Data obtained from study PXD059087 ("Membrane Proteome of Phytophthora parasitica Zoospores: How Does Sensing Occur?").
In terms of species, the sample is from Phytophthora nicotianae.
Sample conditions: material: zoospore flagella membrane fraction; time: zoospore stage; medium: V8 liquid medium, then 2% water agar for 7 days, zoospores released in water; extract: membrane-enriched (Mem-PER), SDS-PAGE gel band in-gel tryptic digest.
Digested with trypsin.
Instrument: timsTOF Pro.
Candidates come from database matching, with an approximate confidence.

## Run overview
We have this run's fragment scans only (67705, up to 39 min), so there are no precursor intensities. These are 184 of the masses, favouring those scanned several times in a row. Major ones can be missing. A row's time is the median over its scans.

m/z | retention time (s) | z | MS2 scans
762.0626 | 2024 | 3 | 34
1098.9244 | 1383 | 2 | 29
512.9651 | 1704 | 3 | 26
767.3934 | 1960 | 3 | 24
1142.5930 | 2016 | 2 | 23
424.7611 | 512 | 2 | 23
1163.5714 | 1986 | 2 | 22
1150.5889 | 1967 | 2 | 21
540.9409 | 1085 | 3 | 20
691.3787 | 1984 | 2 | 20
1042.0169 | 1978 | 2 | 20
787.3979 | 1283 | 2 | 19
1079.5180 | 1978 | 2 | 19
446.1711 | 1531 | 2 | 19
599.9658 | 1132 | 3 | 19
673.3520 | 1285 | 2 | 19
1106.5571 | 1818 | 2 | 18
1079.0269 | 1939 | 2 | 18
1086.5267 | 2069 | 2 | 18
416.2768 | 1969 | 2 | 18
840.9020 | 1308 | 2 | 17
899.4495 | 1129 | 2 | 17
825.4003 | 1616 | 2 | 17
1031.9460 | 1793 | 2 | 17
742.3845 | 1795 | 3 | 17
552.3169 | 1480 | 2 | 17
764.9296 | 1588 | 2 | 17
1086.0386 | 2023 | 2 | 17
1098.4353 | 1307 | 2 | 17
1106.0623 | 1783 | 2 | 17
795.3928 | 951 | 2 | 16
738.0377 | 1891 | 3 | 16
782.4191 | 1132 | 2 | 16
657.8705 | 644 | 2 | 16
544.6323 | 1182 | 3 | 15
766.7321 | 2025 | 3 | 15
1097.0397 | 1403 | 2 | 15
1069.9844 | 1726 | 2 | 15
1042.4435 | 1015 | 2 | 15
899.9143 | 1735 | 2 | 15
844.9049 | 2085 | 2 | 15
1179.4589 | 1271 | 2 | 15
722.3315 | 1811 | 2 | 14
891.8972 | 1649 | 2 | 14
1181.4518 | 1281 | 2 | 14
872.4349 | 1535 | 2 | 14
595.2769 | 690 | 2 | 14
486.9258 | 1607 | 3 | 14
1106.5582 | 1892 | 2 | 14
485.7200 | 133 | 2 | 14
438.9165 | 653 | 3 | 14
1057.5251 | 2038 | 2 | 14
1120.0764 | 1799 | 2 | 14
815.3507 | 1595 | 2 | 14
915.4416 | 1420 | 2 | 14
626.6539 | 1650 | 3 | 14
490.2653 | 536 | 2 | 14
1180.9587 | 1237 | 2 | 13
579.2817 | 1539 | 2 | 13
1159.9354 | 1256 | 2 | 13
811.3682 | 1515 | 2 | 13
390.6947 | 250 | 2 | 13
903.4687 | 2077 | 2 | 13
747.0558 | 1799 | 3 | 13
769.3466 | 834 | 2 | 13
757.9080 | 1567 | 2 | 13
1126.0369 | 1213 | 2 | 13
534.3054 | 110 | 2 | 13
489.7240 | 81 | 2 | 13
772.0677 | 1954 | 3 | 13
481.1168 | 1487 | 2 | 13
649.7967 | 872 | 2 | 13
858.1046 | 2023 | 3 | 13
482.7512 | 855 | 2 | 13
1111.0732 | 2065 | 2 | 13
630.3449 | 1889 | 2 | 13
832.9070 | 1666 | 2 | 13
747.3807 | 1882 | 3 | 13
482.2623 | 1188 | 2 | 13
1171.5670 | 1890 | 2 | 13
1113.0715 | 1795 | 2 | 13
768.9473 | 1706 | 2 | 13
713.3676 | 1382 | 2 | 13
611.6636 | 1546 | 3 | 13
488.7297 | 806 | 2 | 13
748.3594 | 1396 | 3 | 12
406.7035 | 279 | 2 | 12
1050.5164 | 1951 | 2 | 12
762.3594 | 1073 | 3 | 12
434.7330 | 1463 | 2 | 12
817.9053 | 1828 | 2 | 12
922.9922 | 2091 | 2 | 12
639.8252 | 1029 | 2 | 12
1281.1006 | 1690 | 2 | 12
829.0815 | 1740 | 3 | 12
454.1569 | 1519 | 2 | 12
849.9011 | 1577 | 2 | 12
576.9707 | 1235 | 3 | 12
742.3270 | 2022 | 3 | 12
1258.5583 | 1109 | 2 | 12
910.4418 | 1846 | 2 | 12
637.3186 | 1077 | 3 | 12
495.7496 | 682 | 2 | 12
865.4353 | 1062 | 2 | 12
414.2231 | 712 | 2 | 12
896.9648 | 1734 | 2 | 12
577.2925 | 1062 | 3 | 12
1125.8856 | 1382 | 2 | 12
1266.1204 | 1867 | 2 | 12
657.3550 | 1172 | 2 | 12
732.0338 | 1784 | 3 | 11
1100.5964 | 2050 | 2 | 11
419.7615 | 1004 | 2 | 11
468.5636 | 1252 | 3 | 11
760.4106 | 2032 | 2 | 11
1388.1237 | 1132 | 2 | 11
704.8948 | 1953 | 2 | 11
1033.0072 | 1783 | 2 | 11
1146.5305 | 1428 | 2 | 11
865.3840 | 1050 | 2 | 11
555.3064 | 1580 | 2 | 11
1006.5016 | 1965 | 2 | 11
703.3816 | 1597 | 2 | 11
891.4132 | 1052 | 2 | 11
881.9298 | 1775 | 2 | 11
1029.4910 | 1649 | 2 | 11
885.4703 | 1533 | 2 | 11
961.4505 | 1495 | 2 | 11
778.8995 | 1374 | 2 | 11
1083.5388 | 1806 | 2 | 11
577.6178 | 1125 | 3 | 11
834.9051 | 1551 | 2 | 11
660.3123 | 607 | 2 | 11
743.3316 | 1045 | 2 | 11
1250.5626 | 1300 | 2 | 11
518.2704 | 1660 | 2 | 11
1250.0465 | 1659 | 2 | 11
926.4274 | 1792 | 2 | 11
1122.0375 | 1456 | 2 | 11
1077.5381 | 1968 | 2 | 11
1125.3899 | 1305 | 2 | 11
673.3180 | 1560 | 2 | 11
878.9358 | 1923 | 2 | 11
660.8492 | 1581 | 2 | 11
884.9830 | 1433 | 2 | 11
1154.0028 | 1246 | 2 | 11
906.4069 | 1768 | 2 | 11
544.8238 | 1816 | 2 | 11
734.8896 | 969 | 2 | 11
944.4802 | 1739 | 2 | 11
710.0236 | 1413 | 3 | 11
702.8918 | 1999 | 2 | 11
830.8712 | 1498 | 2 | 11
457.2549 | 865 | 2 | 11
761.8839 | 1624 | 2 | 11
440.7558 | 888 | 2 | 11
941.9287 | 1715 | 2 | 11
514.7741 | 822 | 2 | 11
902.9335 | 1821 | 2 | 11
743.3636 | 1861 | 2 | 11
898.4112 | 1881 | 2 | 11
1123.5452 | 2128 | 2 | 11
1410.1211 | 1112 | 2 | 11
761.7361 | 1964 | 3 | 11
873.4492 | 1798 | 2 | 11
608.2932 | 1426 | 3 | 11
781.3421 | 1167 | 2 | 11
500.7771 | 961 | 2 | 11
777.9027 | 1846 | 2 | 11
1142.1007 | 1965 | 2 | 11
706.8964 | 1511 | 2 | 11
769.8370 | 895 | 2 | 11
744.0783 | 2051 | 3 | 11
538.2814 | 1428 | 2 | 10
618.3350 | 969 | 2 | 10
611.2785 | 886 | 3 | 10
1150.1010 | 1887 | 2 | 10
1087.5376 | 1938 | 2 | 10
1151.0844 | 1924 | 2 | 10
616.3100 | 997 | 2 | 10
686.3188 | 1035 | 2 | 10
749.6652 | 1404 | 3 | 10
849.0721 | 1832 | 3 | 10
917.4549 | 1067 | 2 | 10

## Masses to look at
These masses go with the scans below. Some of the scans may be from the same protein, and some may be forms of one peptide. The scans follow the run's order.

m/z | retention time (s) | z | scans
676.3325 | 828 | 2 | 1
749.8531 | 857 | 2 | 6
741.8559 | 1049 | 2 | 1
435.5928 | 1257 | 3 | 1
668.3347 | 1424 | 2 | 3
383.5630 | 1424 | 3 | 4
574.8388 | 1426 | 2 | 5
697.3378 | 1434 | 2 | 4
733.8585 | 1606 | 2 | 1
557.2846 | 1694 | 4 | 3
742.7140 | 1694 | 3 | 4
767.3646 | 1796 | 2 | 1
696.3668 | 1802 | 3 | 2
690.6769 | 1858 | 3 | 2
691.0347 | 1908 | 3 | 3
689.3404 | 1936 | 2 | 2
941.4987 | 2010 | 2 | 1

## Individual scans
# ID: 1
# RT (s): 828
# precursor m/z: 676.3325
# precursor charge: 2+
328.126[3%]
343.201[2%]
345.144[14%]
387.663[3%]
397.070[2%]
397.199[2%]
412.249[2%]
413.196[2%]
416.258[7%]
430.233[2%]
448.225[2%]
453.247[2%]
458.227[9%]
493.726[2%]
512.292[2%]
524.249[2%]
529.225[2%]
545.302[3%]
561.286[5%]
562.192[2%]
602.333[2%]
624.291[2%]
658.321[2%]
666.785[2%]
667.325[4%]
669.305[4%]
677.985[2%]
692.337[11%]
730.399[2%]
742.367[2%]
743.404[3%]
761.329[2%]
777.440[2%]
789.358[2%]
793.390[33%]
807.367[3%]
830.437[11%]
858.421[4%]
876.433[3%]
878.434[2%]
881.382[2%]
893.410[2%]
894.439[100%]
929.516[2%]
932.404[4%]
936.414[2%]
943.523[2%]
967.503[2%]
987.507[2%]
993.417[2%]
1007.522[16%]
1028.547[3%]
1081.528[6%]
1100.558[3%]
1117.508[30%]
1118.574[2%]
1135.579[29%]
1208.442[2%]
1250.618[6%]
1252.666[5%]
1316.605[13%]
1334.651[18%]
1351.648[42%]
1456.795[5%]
Potential peptides:
1. TDQITTM(ox)EGAIR	0.99
From: Uncharacterized protein (L914_05312, W2JF38)
Ions assigned: internal-QIT at 343.20, b3 at 345.14, y7²⁺ at 397.20, y4 at 416.26, a4 at 430.23, b4 at 458.23, y5 at 545.30, parent-H2O²⁺ at 667.33, y6 at 692.34, b7-H2O at 789.36, y7 at 793.39, b7 at 807.37, y8-CH4SO at 830.44, y8-H2O at 876.43, y8 at 894.44, b8 at 936.41, y9-CH4SO at 943.52, b9 at 993.42, y9 at 1007.52, y10 at 1135.58, y11 at 1250.62

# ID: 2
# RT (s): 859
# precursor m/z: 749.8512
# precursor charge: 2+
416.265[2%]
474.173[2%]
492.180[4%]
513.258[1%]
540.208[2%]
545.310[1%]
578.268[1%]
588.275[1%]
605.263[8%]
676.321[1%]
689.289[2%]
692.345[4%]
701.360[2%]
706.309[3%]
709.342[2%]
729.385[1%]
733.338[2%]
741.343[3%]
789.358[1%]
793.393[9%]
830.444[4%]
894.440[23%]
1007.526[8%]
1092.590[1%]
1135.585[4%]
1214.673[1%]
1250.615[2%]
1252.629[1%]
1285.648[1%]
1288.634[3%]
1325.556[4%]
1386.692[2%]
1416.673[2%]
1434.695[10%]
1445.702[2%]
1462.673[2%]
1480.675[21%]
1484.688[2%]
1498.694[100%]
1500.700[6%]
Compared with scan 1, this peptide measures about 147.04 Da heavier. Shared peaks include scan 1's y4, y5, y6, y7, y8, y9, y10 and y11. Shifted by that mass: that scan's b3 to 492.18 (b4 here), b4 to 605.26 (b5 here).
Potential peptides:
1. M(ox)TDQITTM(ox)EGAIR	0.99
From: Uncharacterized protein (L914_05312, W2JF38)
Ions assigned: y4 at 416.27, b4-H2O at 474.17, b4 at 492.18, y5 at 545.31, b5 at 605.26, b6-NH3 at 689.29, y6 at 692.35, b6 at 706.31, parent-NH3²⁺ at 741.34, b7-H2O at 789.36, y7 at 793.39, y8-CH4SO at 830.44, y8 at 894.44, y9 at 1007.53, y10 at 1135.59, y11 at 1250.62, parent at 1498.69

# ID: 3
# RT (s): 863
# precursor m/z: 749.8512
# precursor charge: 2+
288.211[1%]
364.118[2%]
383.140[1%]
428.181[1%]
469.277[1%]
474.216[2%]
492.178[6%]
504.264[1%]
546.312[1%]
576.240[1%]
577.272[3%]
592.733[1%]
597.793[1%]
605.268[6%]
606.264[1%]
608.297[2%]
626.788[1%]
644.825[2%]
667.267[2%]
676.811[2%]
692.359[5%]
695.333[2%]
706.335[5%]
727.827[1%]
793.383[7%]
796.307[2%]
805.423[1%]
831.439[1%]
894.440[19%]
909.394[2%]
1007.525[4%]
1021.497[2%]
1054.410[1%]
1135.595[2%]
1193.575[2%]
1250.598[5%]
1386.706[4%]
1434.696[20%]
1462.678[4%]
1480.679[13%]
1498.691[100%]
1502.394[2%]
The same precursor as scan 2 and at about the same time. The peaks in common include that scan's b4, b5, y7, y8, y9, y10 and y11.
Potential peptides:
1. M(ox)TDQITTM(ox)EGAIR	0.90
From: Uncharacterized protein (L914_05312, W2JF38)
Ions assigned: b3 at 364.12, b4-CH4SO at 428.18, b4 at 492.18, y9²⁺ at 504.26, a5 at 577.27, b5 at 605.27, y7 at 793.38, y8 at 894.44, y9 at 1007.53, y10 at 1135.60, y11 at 1250.60, parent at 1498.69

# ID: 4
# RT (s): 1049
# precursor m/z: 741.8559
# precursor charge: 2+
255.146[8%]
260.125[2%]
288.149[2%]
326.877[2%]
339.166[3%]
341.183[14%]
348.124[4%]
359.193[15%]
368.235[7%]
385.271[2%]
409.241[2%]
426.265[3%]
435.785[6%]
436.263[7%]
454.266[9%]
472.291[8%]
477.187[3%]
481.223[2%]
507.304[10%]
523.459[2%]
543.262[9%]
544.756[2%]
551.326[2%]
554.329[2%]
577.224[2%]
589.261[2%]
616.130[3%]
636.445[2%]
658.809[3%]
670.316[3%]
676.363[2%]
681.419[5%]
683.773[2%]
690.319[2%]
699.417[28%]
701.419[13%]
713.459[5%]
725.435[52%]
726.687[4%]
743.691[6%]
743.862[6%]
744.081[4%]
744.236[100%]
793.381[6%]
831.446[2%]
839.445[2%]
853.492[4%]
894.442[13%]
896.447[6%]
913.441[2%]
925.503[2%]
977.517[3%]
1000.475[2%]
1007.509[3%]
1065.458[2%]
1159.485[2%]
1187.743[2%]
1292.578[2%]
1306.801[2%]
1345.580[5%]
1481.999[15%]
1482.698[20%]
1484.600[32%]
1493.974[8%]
Compared with scan 2, the neutral mass is about 15.99 Da lighter. Shared peaks include that scan's y7, y8 and y9. Moved by the same mass: that scan's b5 to 589.26, b6 to 690.32.
Potential peptides:
1. MTDQITTM(ox)EGAIR	0.90
From: Uncharacterized protein (L914_05312, W2JF38)
Ions assigned: b3 at 348.12, b5 at 589.26, b6 at 690.32, y7 at 793.38, y8 at 894.44, y9 at 1007.51, parent at 1482.70

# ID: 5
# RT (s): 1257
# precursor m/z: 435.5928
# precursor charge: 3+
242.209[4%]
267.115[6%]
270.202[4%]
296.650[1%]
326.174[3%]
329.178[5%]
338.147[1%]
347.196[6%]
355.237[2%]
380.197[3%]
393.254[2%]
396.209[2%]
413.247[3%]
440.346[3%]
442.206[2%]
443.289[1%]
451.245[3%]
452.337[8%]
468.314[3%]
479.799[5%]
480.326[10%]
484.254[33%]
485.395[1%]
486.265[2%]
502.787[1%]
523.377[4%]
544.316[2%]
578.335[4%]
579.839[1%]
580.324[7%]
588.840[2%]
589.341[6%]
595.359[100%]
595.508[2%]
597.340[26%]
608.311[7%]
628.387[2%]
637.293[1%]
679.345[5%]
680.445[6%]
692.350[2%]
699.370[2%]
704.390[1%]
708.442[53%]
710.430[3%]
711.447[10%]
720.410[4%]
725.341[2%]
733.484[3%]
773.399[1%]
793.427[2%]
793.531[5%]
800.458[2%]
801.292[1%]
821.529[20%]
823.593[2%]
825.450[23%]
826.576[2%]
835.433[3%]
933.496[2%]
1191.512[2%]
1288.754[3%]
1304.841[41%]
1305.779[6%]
Potential peptides:
1. RIPIDLIHEAK	0.99
From: Uncharacterized protein (L914_05312, W2JF38)
Ions assigned: internal-PID at 326.17, y3-H2O at 329.18, internal-HEA at 338.15, y3 at 347.20, internal-IHE at 380.20, a4 at 452.34, b8²⁺ at 479.80, b4 at 480.33, y4 at 484.25, b9²⁺ at 544.32, b5-NH3 at 578.34, b10²⁺ at 579.84, b5 at 595.36, y5 at 597.34, a6 at 680.45, b6 at 708.44, y6 at 710.43, a7 at 793.53, b7 at 821.53, y7 at 825.45

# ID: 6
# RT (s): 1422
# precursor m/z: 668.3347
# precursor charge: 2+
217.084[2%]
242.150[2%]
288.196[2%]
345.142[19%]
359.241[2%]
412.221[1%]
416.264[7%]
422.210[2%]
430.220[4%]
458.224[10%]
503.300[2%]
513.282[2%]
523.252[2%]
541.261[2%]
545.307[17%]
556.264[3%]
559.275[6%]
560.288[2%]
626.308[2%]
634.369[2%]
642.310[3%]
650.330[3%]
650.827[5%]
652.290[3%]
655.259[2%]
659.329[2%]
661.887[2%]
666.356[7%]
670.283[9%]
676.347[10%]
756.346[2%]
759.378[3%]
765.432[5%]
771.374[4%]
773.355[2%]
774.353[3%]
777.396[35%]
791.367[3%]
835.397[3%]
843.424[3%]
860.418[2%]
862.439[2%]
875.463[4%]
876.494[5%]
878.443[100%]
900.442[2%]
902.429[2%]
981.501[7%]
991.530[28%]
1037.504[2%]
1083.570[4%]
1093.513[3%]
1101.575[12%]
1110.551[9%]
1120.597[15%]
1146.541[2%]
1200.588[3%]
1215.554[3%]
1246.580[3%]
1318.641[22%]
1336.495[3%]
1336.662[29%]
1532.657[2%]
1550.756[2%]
Compared with scan 1, the neutral mass is about 16.00 Da lighter. Recurring here: that scan's b3, b4, y4 and y5. Shifted by that mass: that scan's b7 to 791.37, y6 to 676.35, y7 to 777.40, y8 to 878.44, y9 to 991.53.
Potential peptides:
1. TDQITTMEGAIR	0.99
From: Uncharacterized protein (L914_05312, W2JF38)
Ions assigned: b2 at 217.08, internal-QI at 242.15, b3 at 345.14, y3 at 359.24, y4 at 416.26, b4 at 458.22, b5-H2O at 541.26, y5 at 545.31, b5 at 559.28, b6-H2O at 642.31, parent-H2O²⁺ at 659.33, y6 at 676.35, y7-H2O at 759.38, b7-H2O at 773.36, y7 at 777.40, b7 at 791.37, y8 at 878.44, y9 at 991.53, y10-H2O at 1101.58

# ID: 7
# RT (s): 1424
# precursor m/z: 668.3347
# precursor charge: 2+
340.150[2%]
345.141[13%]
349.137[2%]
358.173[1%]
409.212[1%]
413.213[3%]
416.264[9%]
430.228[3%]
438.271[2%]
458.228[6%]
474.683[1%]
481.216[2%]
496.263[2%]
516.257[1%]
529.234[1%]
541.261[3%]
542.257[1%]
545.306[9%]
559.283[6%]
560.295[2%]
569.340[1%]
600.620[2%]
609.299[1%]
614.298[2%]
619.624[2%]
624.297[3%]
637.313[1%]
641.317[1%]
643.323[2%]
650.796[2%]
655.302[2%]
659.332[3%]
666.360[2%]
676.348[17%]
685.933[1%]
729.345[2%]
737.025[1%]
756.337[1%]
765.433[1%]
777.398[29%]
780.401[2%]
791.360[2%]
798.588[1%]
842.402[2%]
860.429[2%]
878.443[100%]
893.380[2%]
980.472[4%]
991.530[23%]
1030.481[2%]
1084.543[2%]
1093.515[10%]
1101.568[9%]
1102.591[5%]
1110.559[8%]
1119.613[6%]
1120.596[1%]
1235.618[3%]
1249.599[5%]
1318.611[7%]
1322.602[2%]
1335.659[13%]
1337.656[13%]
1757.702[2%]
Same precursor as scan 6 and at about the same time. Shared peaks include that scan's b5, b7, y4, y5, y6, y7, y8 and y9.
Potential peptides:
1. TDQITTMEGAIR	0.99
From: Uncharacterized protein (L914_05312, W2JF38)
Ions assigned: b3 at 345.14, y4 at 416.26, a4 at 430.23, b4 at 458.23, y9²⁺ at 496.26, b5-H2O at 541.26, y5 at 545.31, b5 at 559.28, y10²⁺ at 560.30, y11-NH3²⁺ at 609.30, parent-H2O²⁺ at 659.33, y6 at 676.35, y7 at 777.40, b7 at 791.36, y8-H2O at 860.43, y8 at 878.44, y9 at 991.53, y10-H2O at 1101.57, parent at 1335.66

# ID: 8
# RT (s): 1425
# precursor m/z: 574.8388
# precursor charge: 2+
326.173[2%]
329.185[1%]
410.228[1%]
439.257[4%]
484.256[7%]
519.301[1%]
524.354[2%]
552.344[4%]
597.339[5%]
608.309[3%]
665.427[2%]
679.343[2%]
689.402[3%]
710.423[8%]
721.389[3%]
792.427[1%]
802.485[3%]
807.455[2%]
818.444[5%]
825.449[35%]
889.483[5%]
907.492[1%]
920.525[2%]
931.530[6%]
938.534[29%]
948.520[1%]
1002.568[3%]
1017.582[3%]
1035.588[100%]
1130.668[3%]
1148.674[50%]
Against scan 5, the neutral mass is about 156.09 Da lighter. Recurring here: scan 5's y4, y5, y6 and y7. Moved by the same mass: that scan's b5 to 439.26 (b4 here), b6 to 552.34 (b5 here), b7 to 665.43 (b6 here).
Potential peptides:
1. IPIDLIHEAK	0.99
From: Uncharacterized protein (L914_05312, W2JF38)
Ions assigned: internal-PID at 326.17, y3-H2O at 329.19, b4 at 439.26, y4 at 484.26, b5 at 552.34, y5 at 597.34, b6 at 665.43, internal-PIDLIH at 689.40, y6 at 710.42, b7 at 802.49, y7 at 825.45, y8-H2O at 920.53, b8 at 931.53, y8 at 938.53, b9 at 1002.57, y9-H2O at 1017.58, y9 at 1035.59, parent at 1148.67

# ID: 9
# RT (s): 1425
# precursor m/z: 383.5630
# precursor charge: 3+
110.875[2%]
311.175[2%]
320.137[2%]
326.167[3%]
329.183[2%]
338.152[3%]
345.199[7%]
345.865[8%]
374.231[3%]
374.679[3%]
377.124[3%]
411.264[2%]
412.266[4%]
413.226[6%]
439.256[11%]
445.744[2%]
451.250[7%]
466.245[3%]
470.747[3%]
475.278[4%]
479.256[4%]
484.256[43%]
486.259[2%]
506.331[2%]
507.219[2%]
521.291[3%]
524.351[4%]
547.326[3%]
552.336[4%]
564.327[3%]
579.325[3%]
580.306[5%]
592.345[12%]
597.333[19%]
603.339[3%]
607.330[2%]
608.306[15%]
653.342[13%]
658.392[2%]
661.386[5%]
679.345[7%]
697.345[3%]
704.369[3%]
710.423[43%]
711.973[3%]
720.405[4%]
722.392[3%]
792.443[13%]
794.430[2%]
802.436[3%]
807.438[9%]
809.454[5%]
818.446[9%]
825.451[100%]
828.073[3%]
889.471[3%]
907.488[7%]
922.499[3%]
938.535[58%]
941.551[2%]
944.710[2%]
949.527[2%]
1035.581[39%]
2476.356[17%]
The same neutral mass as scan 8, in a different charge state and at about the same time. Recurring here: that scan's b4, b5, y4, y5, y6, y7, y8 and y9.
Potential peptides:
1. IPIDLIHEAK	0.99
From: Uncharacterized protein (L914_05312, W2JF38)
Ions assigned: y3-H2O at 329.18, y9³⁺ at 345.87, a4 at 411.26, y7²⁺ at 413.23, b4 at 439.26, y4-H2O at 466.25, y4 at 484.26, b5 at 552.34, y5-H2O at 579.33, y5-NH3 at 580.31, y5 at 597.33, y6 at 710.42, y7-H2O at 807.44, y7 at 825.45, y8 at 938.54, y9 at 1035.58

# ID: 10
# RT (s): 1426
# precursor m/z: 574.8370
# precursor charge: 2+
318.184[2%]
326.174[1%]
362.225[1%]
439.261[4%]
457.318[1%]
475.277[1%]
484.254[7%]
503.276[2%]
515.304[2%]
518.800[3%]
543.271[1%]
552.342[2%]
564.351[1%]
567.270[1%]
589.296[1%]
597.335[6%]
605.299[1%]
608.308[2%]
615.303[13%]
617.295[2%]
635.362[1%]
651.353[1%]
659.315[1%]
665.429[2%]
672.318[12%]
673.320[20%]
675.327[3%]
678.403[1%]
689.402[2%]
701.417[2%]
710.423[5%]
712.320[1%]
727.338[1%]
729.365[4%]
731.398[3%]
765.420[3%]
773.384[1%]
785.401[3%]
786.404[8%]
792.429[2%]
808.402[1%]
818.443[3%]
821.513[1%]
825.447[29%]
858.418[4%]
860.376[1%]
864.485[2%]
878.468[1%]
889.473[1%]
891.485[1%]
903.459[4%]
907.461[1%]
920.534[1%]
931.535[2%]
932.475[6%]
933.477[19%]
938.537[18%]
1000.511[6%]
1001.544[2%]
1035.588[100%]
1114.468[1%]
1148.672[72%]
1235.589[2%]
The same precursor as scan 8 and at about the same time. The peaks in common include scan 8's b6, b8, y4, y5, y6, y7, y8 and y9.
Potential peptides:
1. IPIDLIHEAK	0.99
From: Uncharacterized protein (L914_05312, W2JF38)
Ions assigned: internal-PID at 326.17, b4 at 439.26, y4 at 484.25, b5 at 552.34, y5 at 597.34, b6 at 665.43, internal-PIDLIH at 689.40, y6 at 710.42, y7 at 825.45, y8-H2O at 920.53, b8 at 931.54, y8 at 938.54, y9 at 1035.59, parent at 1148.67

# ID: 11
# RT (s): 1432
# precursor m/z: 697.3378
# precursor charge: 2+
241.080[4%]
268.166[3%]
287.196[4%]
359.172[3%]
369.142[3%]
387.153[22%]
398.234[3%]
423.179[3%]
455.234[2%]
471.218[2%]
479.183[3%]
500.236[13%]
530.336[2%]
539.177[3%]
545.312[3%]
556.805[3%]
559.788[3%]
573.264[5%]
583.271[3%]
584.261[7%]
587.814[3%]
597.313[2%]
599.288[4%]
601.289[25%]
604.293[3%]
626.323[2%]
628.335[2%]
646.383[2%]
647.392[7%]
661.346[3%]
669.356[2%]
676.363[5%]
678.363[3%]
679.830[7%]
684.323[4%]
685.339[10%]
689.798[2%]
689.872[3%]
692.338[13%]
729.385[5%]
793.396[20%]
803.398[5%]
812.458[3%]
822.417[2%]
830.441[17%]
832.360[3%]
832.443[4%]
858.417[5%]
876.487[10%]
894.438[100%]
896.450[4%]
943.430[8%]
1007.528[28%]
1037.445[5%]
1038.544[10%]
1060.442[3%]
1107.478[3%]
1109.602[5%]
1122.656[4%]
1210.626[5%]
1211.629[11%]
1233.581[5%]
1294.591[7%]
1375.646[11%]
Relative to scan 1, the neutral mass is about 42.01 Da heavier. The peaks in common include that scan's y5, y6, y7, y8 and y9. Moved by the same mass: scan 1's b3 to 387.15, b4 to 500.24.
Potential peptides:
1. (ac)-TDQITTM(ox)EGAIR	0.90
From: Uncharacterized protein (L914_05312, W2JF38)
Ions assigned: b2-H2O at 241.08, b3-H2O at 369.14, b3 at 387.15, internal-TTM(ox)E at 479.18, b4 at 500.24, y5 at 545.31, y10-NH3²⁺ at 559.79, b5-H2O at 583.27, b5-NH3 at 584.26, b5 at 601.29, b6-H2O at 684.32, y6 at 692.34, y7 at 793.40, y8-CH4SO at 830.44, b7-NH3 at 832.36, y8 at 894.44, y9 at 1007.53, y11-NH3 at 1233.58

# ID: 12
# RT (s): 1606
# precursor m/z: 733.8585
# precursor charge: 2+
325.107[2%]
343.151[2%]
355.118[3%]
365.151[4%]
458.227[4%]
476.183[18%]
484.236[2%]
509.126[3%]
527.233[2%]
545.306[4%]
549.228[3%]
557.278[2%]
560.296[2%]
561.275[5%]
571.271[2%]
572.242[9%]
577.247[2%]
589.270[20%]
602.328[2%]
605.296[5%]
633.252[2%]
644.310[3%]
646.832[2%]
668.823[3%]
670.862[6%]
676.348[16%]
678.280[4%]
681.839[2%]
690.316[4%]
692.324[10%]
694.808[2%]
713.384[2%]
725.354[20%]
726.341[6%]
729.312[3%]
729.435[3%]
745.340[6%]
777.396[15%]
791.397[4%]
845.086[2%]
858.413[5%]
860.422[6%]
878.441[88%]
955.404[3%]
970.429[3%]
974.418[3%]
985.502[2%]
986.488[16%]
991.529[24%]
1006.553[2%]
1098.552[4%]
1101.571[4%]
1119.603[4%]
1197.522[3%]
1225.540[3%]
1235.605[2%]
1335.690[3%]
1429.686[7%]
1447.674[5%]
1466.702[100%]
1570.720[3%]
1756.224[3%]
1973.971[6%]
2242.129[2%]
Compared with scan 4, the neutral mass is about 15.99 Da lighter. The peaks in common include that scan's b5 and b6. Moved by the same mass: that scan's y7 to 777.40, y8 to 878.44, y9 to 991.53.
Potential peptides:
1. MTDQITTMEGAIR	0.99
From: Uncharacterized protein (L914_05312, W2JF38)
Ions assigned: internal-TDQI at 458.23, b4 at 476.18, y5 at 545.31, y10²⁺ at 560.30, a5 at 561.28, b5-NH3 at 572.24, b5 at 589.27, y6 at 676.35, b6 at 690.32, y7 at 777.40, y8 at 878.44, y9 at 991.53, y10-H2O at 1101.57, parent at 1466.70

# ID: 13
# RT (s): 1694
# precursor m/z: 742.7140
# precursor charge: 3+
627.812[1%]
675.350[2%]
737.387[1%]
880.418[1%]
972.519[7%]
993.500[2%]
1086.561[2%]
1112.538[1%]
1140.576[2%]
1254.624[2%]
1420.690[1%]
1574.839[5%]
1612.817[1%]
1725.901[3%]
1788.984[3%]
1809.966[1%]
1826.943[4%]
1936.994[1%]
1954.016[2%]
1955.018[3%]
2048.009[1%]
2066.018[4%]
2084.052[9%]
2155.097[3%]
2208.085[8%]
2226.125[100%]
Potential peptides:
1. AAEQTLEHLFNPSLEQDKR	0.99
From: Uncharacterized protein (L914_05312, W2JF38)
Ions assigned: b11²⁺ at 627.81, y5 at 675.35, b8 at 880.42, y8 at 972.52, b9 at 993.50, y9 at 1086.56, b10 at 1140.58, b11 at 1254.62, b13-H2O at 1420.69, y13 at 1612.82, y14 at 1725.90, y15 at 1826.94, y16-H2O at 1936.99, y16 at 1955.02, y17-H2O at 2066.02, y17 at 2084.05, y18 at 2155.10, parent at 2226.13

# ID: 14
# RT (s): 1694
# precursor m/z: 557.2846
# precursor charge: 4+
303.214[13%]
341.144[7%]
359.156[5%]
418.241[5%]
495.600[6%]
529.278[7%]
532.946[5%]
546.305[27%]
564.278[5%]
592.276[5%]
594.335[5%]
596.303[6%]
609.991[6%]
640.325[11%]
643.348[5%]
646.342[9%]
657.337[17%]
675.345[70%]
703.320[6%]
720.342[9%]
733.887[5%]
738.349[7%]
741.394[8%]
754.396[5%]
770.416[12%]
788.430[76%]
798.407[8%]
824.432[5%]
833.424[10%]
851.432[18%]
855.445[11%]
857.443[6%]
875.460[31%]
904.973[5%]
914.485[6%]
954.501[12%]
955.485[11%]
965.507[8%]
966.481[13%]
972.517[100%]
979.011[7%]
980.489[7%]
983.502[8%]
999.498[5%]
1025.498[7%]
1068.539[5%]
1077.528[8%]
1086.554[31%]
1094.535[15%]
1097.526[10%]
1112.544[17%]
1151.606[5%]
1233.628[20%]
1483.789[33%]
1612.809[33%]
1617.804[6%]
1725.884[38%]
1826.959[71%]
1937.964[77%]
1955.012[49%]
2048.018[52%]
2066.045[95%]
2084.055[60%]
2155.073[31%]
The same neutral mass as scan 13, at another charge and at about the same time. Recurring here: scan 13's y8, y9, y13, y14, y15, y16, y17 and y18.
Potential peptides:
1. AAEQTLEHLFNPSLEQDKR	0.99
From: Uncharacterized protein (L914_05312, W2JF38)
Ions assigned: y2 at 303.21, internal-EQT at 359.16, y3 at 418.24, y4-NH3 at 529.28, y4 at 546.31, b6-H2O at 596.30, y5-H2O at 657.34, y5 at 675.35, y12-NH3²⁺ at 733.89, y6-H2O at 770.42, y6 at 788.43, y13-NH3²⁺ at 798.41, y7-H2O at 857.44, y7 at 875.46, y15-H2O²⁺ at 904.97, y8-H2O at 954.50, y8-NH3 at 955.49, y8 at 972.52, y9-H2O at 1068.54, y9 at 1086.55, y10 at 1233.63, y12 at 1483.79, y13 at 1612.81, y14 at 1725.88, y15 at 1826.96, y16-NH3 at 1937.96, y16 at 1955.01, y17-H2O at 2066.05, y17 at 2084.06, y18 at 2155.07

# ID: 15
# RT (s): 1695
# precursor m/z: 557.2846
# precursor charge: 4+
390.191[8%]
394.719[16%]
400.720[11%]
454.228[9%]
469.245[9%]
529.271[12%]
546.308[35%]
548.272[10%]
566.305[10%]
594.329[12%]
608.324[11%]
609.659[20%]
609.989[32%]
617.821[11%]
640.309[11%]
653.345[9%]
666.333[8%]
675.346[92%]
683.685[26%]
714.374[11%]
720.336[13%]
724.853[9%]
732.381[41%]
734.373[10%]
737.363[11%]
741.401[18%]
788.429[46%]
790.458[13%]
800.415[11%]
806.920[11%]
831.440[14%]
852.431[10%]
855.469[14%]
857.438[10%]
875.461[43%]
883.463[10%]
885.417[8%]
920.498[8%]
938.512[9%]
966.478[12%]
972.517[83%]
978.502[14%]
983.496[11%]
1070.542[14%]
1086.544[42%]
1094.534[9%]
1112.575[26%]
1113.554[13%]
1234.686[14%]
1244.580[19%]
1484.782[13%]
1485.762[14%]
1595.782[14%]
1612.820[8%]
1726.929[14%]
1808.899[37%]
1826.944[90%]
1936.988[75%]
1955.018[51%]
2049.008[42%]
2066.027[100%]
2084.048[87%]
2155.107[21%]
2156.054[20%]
The same precursor as scan 14 and at about the same time. Recurring here: that scan's y7, y8, y9, y13, y15, y16, y17 and y18.
Potential peptides:
1. AAEQTLEHLFNPSLEQDKR	0.99
From: Uncharacterized protein (L914_05312, W2JF38)
Ions assigned: y6²⁺ at 394.72, y4-NH3 at 529.27, y4 at 546.31, y10-H2O²⁺ at 608.32, y15³⁺ at 609.66, y15³⁺ M+1 at 609.99, y5 at 675.35, y6 at 788.43, y13²⁺ at 806.92, y7-H2O at 857.44, y7 at 875.46, y8 at 972.52, y9 at 1086.54, y13-NH3 at 1595.78, y13 at 1612.82, b16 at 1808.90, y15 at 1826.94, y16-H2O at 1936.99, y16 at 1955.02, y17-H2O at 2066.03, y17 at 2084.05, y18 at 2155.11

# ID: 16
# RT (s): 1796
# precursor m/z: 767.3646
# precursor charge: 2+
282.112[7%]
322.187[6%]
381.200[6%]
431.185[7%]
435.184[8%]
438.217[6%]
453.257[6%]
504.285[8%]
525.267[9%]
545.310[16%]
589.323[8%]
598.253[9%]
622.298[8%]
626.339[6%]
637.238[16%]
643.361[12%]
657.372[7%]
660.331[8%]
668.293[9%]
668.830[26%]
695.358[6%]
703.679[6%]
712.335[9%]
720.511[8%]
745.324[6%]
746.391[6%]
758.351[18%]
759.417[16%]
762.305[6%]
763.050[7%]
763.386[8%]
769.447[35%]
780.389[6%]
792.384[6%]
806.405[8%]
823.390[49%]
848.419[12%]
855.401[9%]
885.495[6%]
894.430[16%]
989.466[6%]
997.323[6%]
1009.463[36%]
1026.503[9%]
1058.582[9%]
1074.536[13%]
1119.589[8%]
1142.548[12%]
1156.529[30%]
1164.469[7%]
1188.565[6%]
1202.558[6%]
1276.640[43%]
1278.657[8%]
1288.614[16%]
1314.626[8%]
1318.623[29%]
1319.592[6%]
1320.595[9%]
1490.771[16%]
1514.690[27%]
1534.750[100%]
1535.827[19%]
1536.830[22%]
Potential peptides:
1. ITYFDAYDGEAIR	0.99
From: Cilia- and flagella-associated protein 52 (AM588_10005630, A0A0W8D6W0)
Ions assigned: b4 at 525.27, y5 at 545.31, b5-H2O at 622.30, y6 at 660.33, parent-H2O²⁺ at 758.35, y7 at 823.39, y8 at 894.43, y9 at 1009.46, y10 at 1156.53, y11 at 1319.59

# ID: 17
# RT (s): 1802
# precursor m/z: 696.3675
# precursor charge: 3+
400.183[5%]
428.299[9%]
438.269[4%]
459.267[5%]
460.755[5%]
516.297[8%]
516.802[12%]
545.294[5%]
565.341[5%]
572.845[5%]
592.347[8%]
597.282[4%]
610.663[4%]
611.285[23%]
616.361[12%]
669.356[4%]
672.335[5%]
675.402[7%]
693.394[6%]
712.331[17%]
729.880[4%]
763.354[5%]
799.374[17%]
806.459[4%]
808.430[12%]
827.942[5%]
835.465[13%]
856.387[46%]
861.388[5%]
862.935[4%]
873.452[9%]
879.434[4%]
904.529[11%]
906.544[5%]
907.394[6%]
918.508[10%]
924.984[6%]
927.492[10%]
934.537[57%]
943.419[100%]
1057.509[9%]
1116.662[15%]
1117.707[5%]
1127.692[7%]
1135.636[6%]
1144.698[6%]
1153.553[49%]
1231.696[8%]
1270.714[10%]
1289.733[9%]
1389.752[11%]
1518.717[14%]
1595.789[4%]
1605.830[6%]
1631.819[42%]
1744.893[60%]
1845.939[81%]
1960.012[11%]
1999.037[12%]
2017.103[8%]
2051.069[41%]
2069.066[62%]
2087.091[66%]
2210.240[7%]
Potential peptides:
1. AGLTLLEHVPISGSTM(ox)TSTR	0.99
From: Methyltransferase domain-containing protein (L914_08134, W2NGM0)
Ions assigned: y7²⁺ at 400.18, b5-H2O at 438.27, b10²⁺ at 516.30, b11²⁺ at 572.85, y5 at 611.29, b12²⁺ at 616.36, y6 at 712.33, y7 at 799.37, b8 at 835.47, y8 at 856.39, b17²⁺ at 862.94, a9 at 906.54, b9 at 934.54, y9 at 943.42, y11 at 1153.55, b12 at 1231.70, b13-H2O at 1270.71, y14 at 1518.72, b16-H2O at 1605.83, y15 at 1631.82, y16 at 1744.89, y17 at 1845.94, y19-NH3 at 1999.04, parent at 2087.09

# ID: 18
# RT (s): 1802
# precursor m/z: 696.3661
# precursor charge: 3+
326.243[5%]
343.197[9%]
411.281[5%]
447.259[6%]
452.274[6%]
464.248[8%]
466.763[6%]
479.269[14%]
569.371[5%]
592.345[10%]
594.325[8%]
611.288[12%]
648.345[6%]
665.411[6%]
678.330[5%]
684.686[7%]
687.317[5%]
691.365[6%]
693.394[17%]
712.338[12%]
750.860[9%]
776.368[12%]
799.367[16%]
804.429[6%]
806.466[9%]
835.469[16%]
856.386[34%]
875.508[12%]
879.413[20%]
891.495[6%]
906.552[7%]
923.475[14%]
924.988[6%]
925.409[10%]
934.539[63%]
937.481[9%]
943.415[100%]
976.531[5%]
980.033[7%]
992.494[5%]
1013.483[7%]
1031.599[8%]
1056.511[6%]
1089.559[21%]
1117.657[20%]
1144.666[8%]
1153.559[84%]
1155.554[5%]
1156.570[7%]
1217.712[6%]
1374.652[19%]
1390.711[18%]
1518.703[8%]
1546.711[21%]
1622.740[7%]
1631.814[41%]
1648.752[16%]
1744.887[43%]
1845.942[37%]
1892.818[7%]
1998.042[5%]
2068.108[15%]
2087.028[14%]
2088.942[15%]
Same precursor as scan 17 and at about the same time. Recurring here: scan 17's y7, y8, y9, y11, y14, y15, y16 and y17.
Potential peptides:
1. AGLTLLEHVPISGSTM(ox)TSTR	0.99
From: Methyltransferase domain-containing protein (L914_08134, W2NGM0)
Ions assigned: b4 at 343.20, y4 at 464.25, b6 at 569.37, y5 at 611.29, y6 at 712.34, y14-H2O²⁺ at 750.86, y7 at 799.37, b8 at 835.47, y8 at 856.39, y17²⁺ at 923.48, y9-H2O at 925.41, b9 at 934.54, y9 at 943.42, y18²⁺ at 980.03, b10 at 1031.60, y10 at 1056.51, y11-CH4SO at 1089.56, b11 at 1144.67, y11 at 1153.56, y14 at 1518.70, y15 at 1631.81, y16 at 1744.89, y17 at 1845.94, y19-H2O at 1998.04

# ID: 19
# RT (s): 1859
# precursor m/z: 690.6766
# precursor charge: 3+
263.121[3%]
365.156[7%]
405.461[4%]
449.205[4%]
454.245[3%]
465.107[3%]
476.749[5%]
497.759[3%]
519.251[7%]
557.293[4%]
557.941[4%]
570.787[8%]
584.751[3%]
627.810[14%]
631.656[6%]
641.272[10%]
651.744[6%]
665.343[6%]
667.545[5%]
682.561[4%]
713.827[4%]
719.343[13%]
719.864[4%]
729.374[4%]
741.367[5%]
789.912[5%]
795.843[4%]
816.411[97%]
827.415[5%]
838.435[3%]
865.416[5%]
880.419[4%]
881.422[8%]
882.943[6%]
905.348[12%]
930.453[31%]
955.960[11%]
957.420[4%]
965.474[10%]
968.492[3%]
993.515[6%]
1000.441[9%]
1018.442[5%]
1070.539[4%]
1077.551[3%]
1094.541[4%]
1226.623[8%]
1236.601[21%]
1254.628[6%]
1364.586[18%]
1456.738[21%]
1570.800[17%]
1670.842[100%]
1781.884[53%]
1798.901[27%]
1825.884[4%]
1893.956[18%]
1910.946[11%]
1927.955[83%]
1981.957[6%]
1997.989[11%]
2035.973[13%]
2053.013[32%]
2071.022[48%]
Against scan 14, the neutral mass is about 156.10 Da lighter. Shifted by that mass: that scan's y5 to 519.25 (y4 here), y7 to 719.34 (y6 here), y8 to 816.41 (y7 here), y9 to 930.45 (y8 here), y15 to 1670.84 (y14 here).
Potential peptides:
1. AAEQTLEHLFNPSLEQDK	0.99
From: Uncharacterized protein (L914_05312, W2JF38)
Ions assigned: y4 at 519.25, b10²⁺ at 570.79, b11²⁺ at 627.81, y6 at 719.34, b13²⁺ at 719.86, y7 at 816.41, y14-NH3²⁺ at 827.42, b8 at 880.42, y8 at 930.45, y16-NH3²⁺ at 955.96, b9 at 993.52, a11 at 1226.62, b11-H2O at 1236.60, b11 at 1254.63, y14 at 1670.84, y15-NH3 at 1781.88, y15 at 1798.90, y16-NH3 at 1910.95, y16 at 1927.96, y17-NH3 at 1981.96

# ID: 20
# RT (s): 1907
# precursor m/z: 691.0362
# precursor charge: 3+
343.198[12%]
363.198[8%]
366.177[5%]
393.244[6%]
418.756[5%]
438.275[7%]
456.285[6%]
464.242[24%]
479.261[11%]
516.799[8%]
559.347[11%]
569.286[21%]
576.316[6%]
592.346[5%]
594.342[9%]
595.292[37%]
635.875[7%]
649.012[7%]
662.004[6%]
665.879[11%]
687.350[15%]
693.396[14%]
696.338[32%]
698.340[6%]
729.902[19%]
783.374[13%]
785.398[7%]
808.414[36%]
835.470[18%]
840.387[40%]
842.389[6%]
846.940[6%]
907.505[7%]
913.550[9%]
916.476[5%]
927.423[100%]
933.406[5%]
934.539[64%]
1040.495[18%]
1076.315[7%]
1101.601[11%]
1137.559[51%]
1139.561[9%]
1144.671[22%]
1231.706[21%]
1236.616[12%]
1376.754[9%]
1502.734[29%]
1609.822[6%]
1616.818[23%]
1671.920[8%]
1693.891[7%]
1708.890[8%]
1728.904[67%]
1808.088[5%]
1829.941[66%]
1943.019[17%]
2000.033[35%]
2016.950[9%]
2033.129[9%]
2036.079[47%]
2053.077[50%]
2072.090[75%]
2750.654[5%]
Against scan 18, the neutral mass is about 15.99 Da lighter. The peaks in common include scan 18's b4, b8, b9, b11 and y4. Moved by the same mass: scan 18's y5 to 595.29, y6 to 696.34, y7 to 783.37, y8 to 840.39, y9 to 927.42.
Potential peptides:
1. AGLTLLEHVPISGSTMTSTR	0.99
From: Methyltransferase domain-containing protein (L914_08134, W2NGM0)
Ions assigned: b4 at 343.20, y3 at 363.20, internal-EHV at 366.18, b5-H2O at 438.28, b5 at 456.29, y4 at 464.24, internal-LEHV at 479.26, y11²⁺ at 569.29, y5 at 595.29, y13²⁺ at 687.35, y6 at 696.34, b15-H2O²⁺ at 729.90, y7 at 783.37, y15²⁺ at 808.41, b8 at 835.47, y8 at 840.39, y9 at 927.42, b9 at 934.54, y10 at 1040.50, y11 at 1137.56, b11 at 1144.67, b12 at 1231.71, y12 at 1236.62, y14 at 1502.73, b17 at 1708.89, y16 at 1728.90, y17 at 1829.94, y18 at 1943.02, y19 at 2000.03

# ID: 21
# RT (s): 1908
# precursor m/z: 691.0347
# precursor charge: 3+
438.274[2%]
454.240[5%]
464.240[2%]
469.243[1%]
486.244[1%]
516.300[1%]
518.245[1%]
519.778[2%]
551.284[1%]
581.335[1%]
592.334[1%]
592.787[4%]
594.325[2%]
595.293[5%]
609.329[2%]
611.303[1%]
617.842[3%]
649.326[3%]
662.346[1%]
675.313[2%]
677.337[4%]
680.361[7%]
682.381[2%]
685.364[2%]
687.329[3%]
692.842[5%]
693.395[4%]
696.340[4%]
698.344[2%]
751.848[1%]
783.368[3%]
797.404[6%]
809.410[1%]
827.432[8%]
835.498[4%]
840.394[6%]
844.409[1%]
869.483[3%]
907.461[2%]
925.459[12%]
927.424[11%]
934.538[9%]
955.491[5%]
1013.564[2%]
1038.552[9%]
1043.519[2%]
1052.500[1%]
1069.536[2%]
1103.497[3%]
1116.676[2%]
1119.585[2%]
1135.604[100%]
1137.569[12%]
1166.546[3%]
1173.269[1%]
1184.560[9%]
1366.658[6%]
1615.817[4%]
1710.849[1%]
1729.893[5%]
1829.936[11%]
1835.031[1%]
Same precursor as scan 20 and at about the same time. The peaks in common include that scan's y4, y5, y6, y7, y8, y9, y11 and y17.
Potential peptides:
1. AGLTLLEHVPISGSTMTSTR	0.99
From: Methyltransferase domain-containing protein (L914_08134, W2NGM0)
Ions assigned: b5-H2O at 438.27, y4 at 464.24, b10²⁺ at 516.30, y5 at 595.29, parent-NH3³⁺ at 685.36, y6 at 696.34, y7 at 783.37, y8 at 840.39, y9 at 927.42, b9 at 934.54, b10-H2O at 1013.56, y11 at 1137.57, y15 at 1615.82, y17 at 1829.94
Further peaks fit a co-eluting peptide: FVPLQDTISSFK, 2+, precursor 691.37. Ions: y5 at 581.34, y6 at 682.38, y7 at 797.40, y9 at 1038.55, y10 at 1135.60

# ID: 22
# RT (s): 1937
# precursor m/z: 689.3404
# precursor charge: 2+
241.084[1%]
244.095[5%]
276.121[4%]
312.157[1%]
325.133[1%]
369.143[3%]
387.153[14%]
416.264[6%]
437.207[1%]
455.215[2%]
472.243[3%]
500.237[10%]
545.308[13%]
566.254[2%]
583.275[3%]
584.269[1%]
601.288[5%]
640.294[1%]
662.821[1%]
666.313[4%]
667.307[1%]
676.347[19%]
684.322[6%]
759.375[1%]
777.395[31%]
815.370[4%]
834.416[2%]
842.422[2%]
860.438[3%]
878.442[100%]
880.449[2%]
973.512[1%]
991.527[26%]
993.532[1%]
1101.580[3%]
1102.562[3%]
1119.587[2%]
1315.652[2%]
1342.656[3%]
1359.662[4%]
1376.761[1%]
Relative to scan 11, the neutral mass is about 15.99 Da lighter. Recurring here: that scan's b3, b4, b5 and y5. Shifted by that mass: that scan's y6 to 676.35, y7 to 777.40, y8 to 878.44, y9 to 991.53.
Potential peptides:
1. (ac)-TDQITTMEGAIR	0.99
From: Uncharacterized protein (L914_05312, W2JF38)
Ions assigned: b2-H2O at 241.08, internal-DQ at 244.10, b3-H2O at 369.14, b3 at 387.15, y4 at 416.26, a4 at 472.24, b4 at 500.24, y5 at 545.31, b5-H2O at 583.28, b5 at 601.29, y6 at 676.35, b6-H2O at 684.32, y7 at 777.40, b7-H2O at 815.37, y8-H2O at 860.44, y8 at 878.44, y9-H2O at 973.51, y9 at 991.53, y10-H2O at 1101.58, y10-NH3 at 1102.56, y10 at 1119.59

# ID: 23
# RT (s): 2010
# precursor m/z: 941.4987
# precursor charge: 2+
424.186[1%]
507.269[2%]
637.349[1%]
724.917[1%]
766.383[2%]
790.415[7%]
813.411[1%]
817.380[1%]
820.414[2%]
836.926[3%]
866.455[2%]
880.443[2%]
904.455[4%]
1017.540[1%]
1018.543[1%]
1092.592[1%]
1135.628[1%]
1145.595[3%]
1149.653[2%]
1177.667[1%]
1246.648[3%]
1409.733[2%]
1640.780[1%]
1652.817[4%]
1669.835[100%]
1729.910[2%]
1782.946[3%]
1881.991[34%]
Potential peptides: unknown

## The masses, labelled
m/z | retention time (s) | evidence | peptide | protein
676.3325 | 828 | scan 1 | TDQITTM(ox)EGAIR | Uncharacterized protein (W2JF38)
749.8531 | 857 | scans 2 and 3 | M(ox)TDQITTM(ox)EGAIR | Uncharacterized protein (W2JF38)
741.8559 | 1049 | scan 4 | MTDQITTM(ox)EGAIR | Uncharacterized protein (W2JF38)
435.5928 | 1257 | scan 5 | RIPIDLIHEAK | Uncharacterized protein (W2JF38)
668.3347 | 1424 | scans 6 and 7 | TDQITTMEGAIR | Uncharacterized protein (W2JF38)
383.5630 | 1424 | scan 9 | IPIDLIHEAK | Uncharacterized protein (W2JF38)
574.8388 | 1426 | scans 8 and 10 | IPIDLIHEAK | Uncharacterized protein (W2JF38)
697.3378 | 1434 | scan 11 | (ac)-TDQITTM(ox)EGAIR | Uncharacterized protein (W2JF38)
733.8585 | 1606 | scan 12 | MTDQITTMEGAIR | Uncharacterized protein (W2JF38)
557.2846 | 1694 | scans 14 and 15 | AAEQTLEHLFNPSLEQDKR | Uncharacterized protein (W2JF38)
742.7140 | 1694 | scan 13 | AAEQTLEHLFNPSLEQDKR | Uncharacterized protein (W2JF38)
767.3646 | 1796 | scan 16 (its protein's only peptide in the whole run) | ITYFDAYDGEAIR | Cilia- and flagella-associated protein 52 (A0A0W8D6W0) (rests on one peptide)
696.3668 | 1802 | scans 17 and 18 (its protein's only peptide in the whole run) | AGLTLLEHVPISGSTM(ox)TSTR | Methyltransferase domain-containing protein (W2NGM0) (rests on one peptide)
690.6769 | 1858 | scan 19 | AAEQTLEHLFNPSLEQDK | Uncharacterized protein (W2JF38)
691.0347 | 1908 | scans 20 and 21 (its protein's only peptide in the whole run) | AGLTLLEHVPISGSTMTSTR | Methyltransferase domain-containing protein (W2NGM0) (rests on one peptide)
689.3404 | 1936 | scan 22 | (ac)-TDQITTMEGAIR | Uncharacterized protein (W2JF38)
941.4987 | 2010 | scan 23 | unknown | -

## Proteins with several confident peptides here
- Scans 1, 2, 3, 4, 5, 6, 7, 8, 9, 10, 11, 12, 13, 14, 15, 19 and 22: 6 peptides of Uncharacterized protein (L914_05312, W2JF38). These scans cover residues 1-42 of its 342 residues.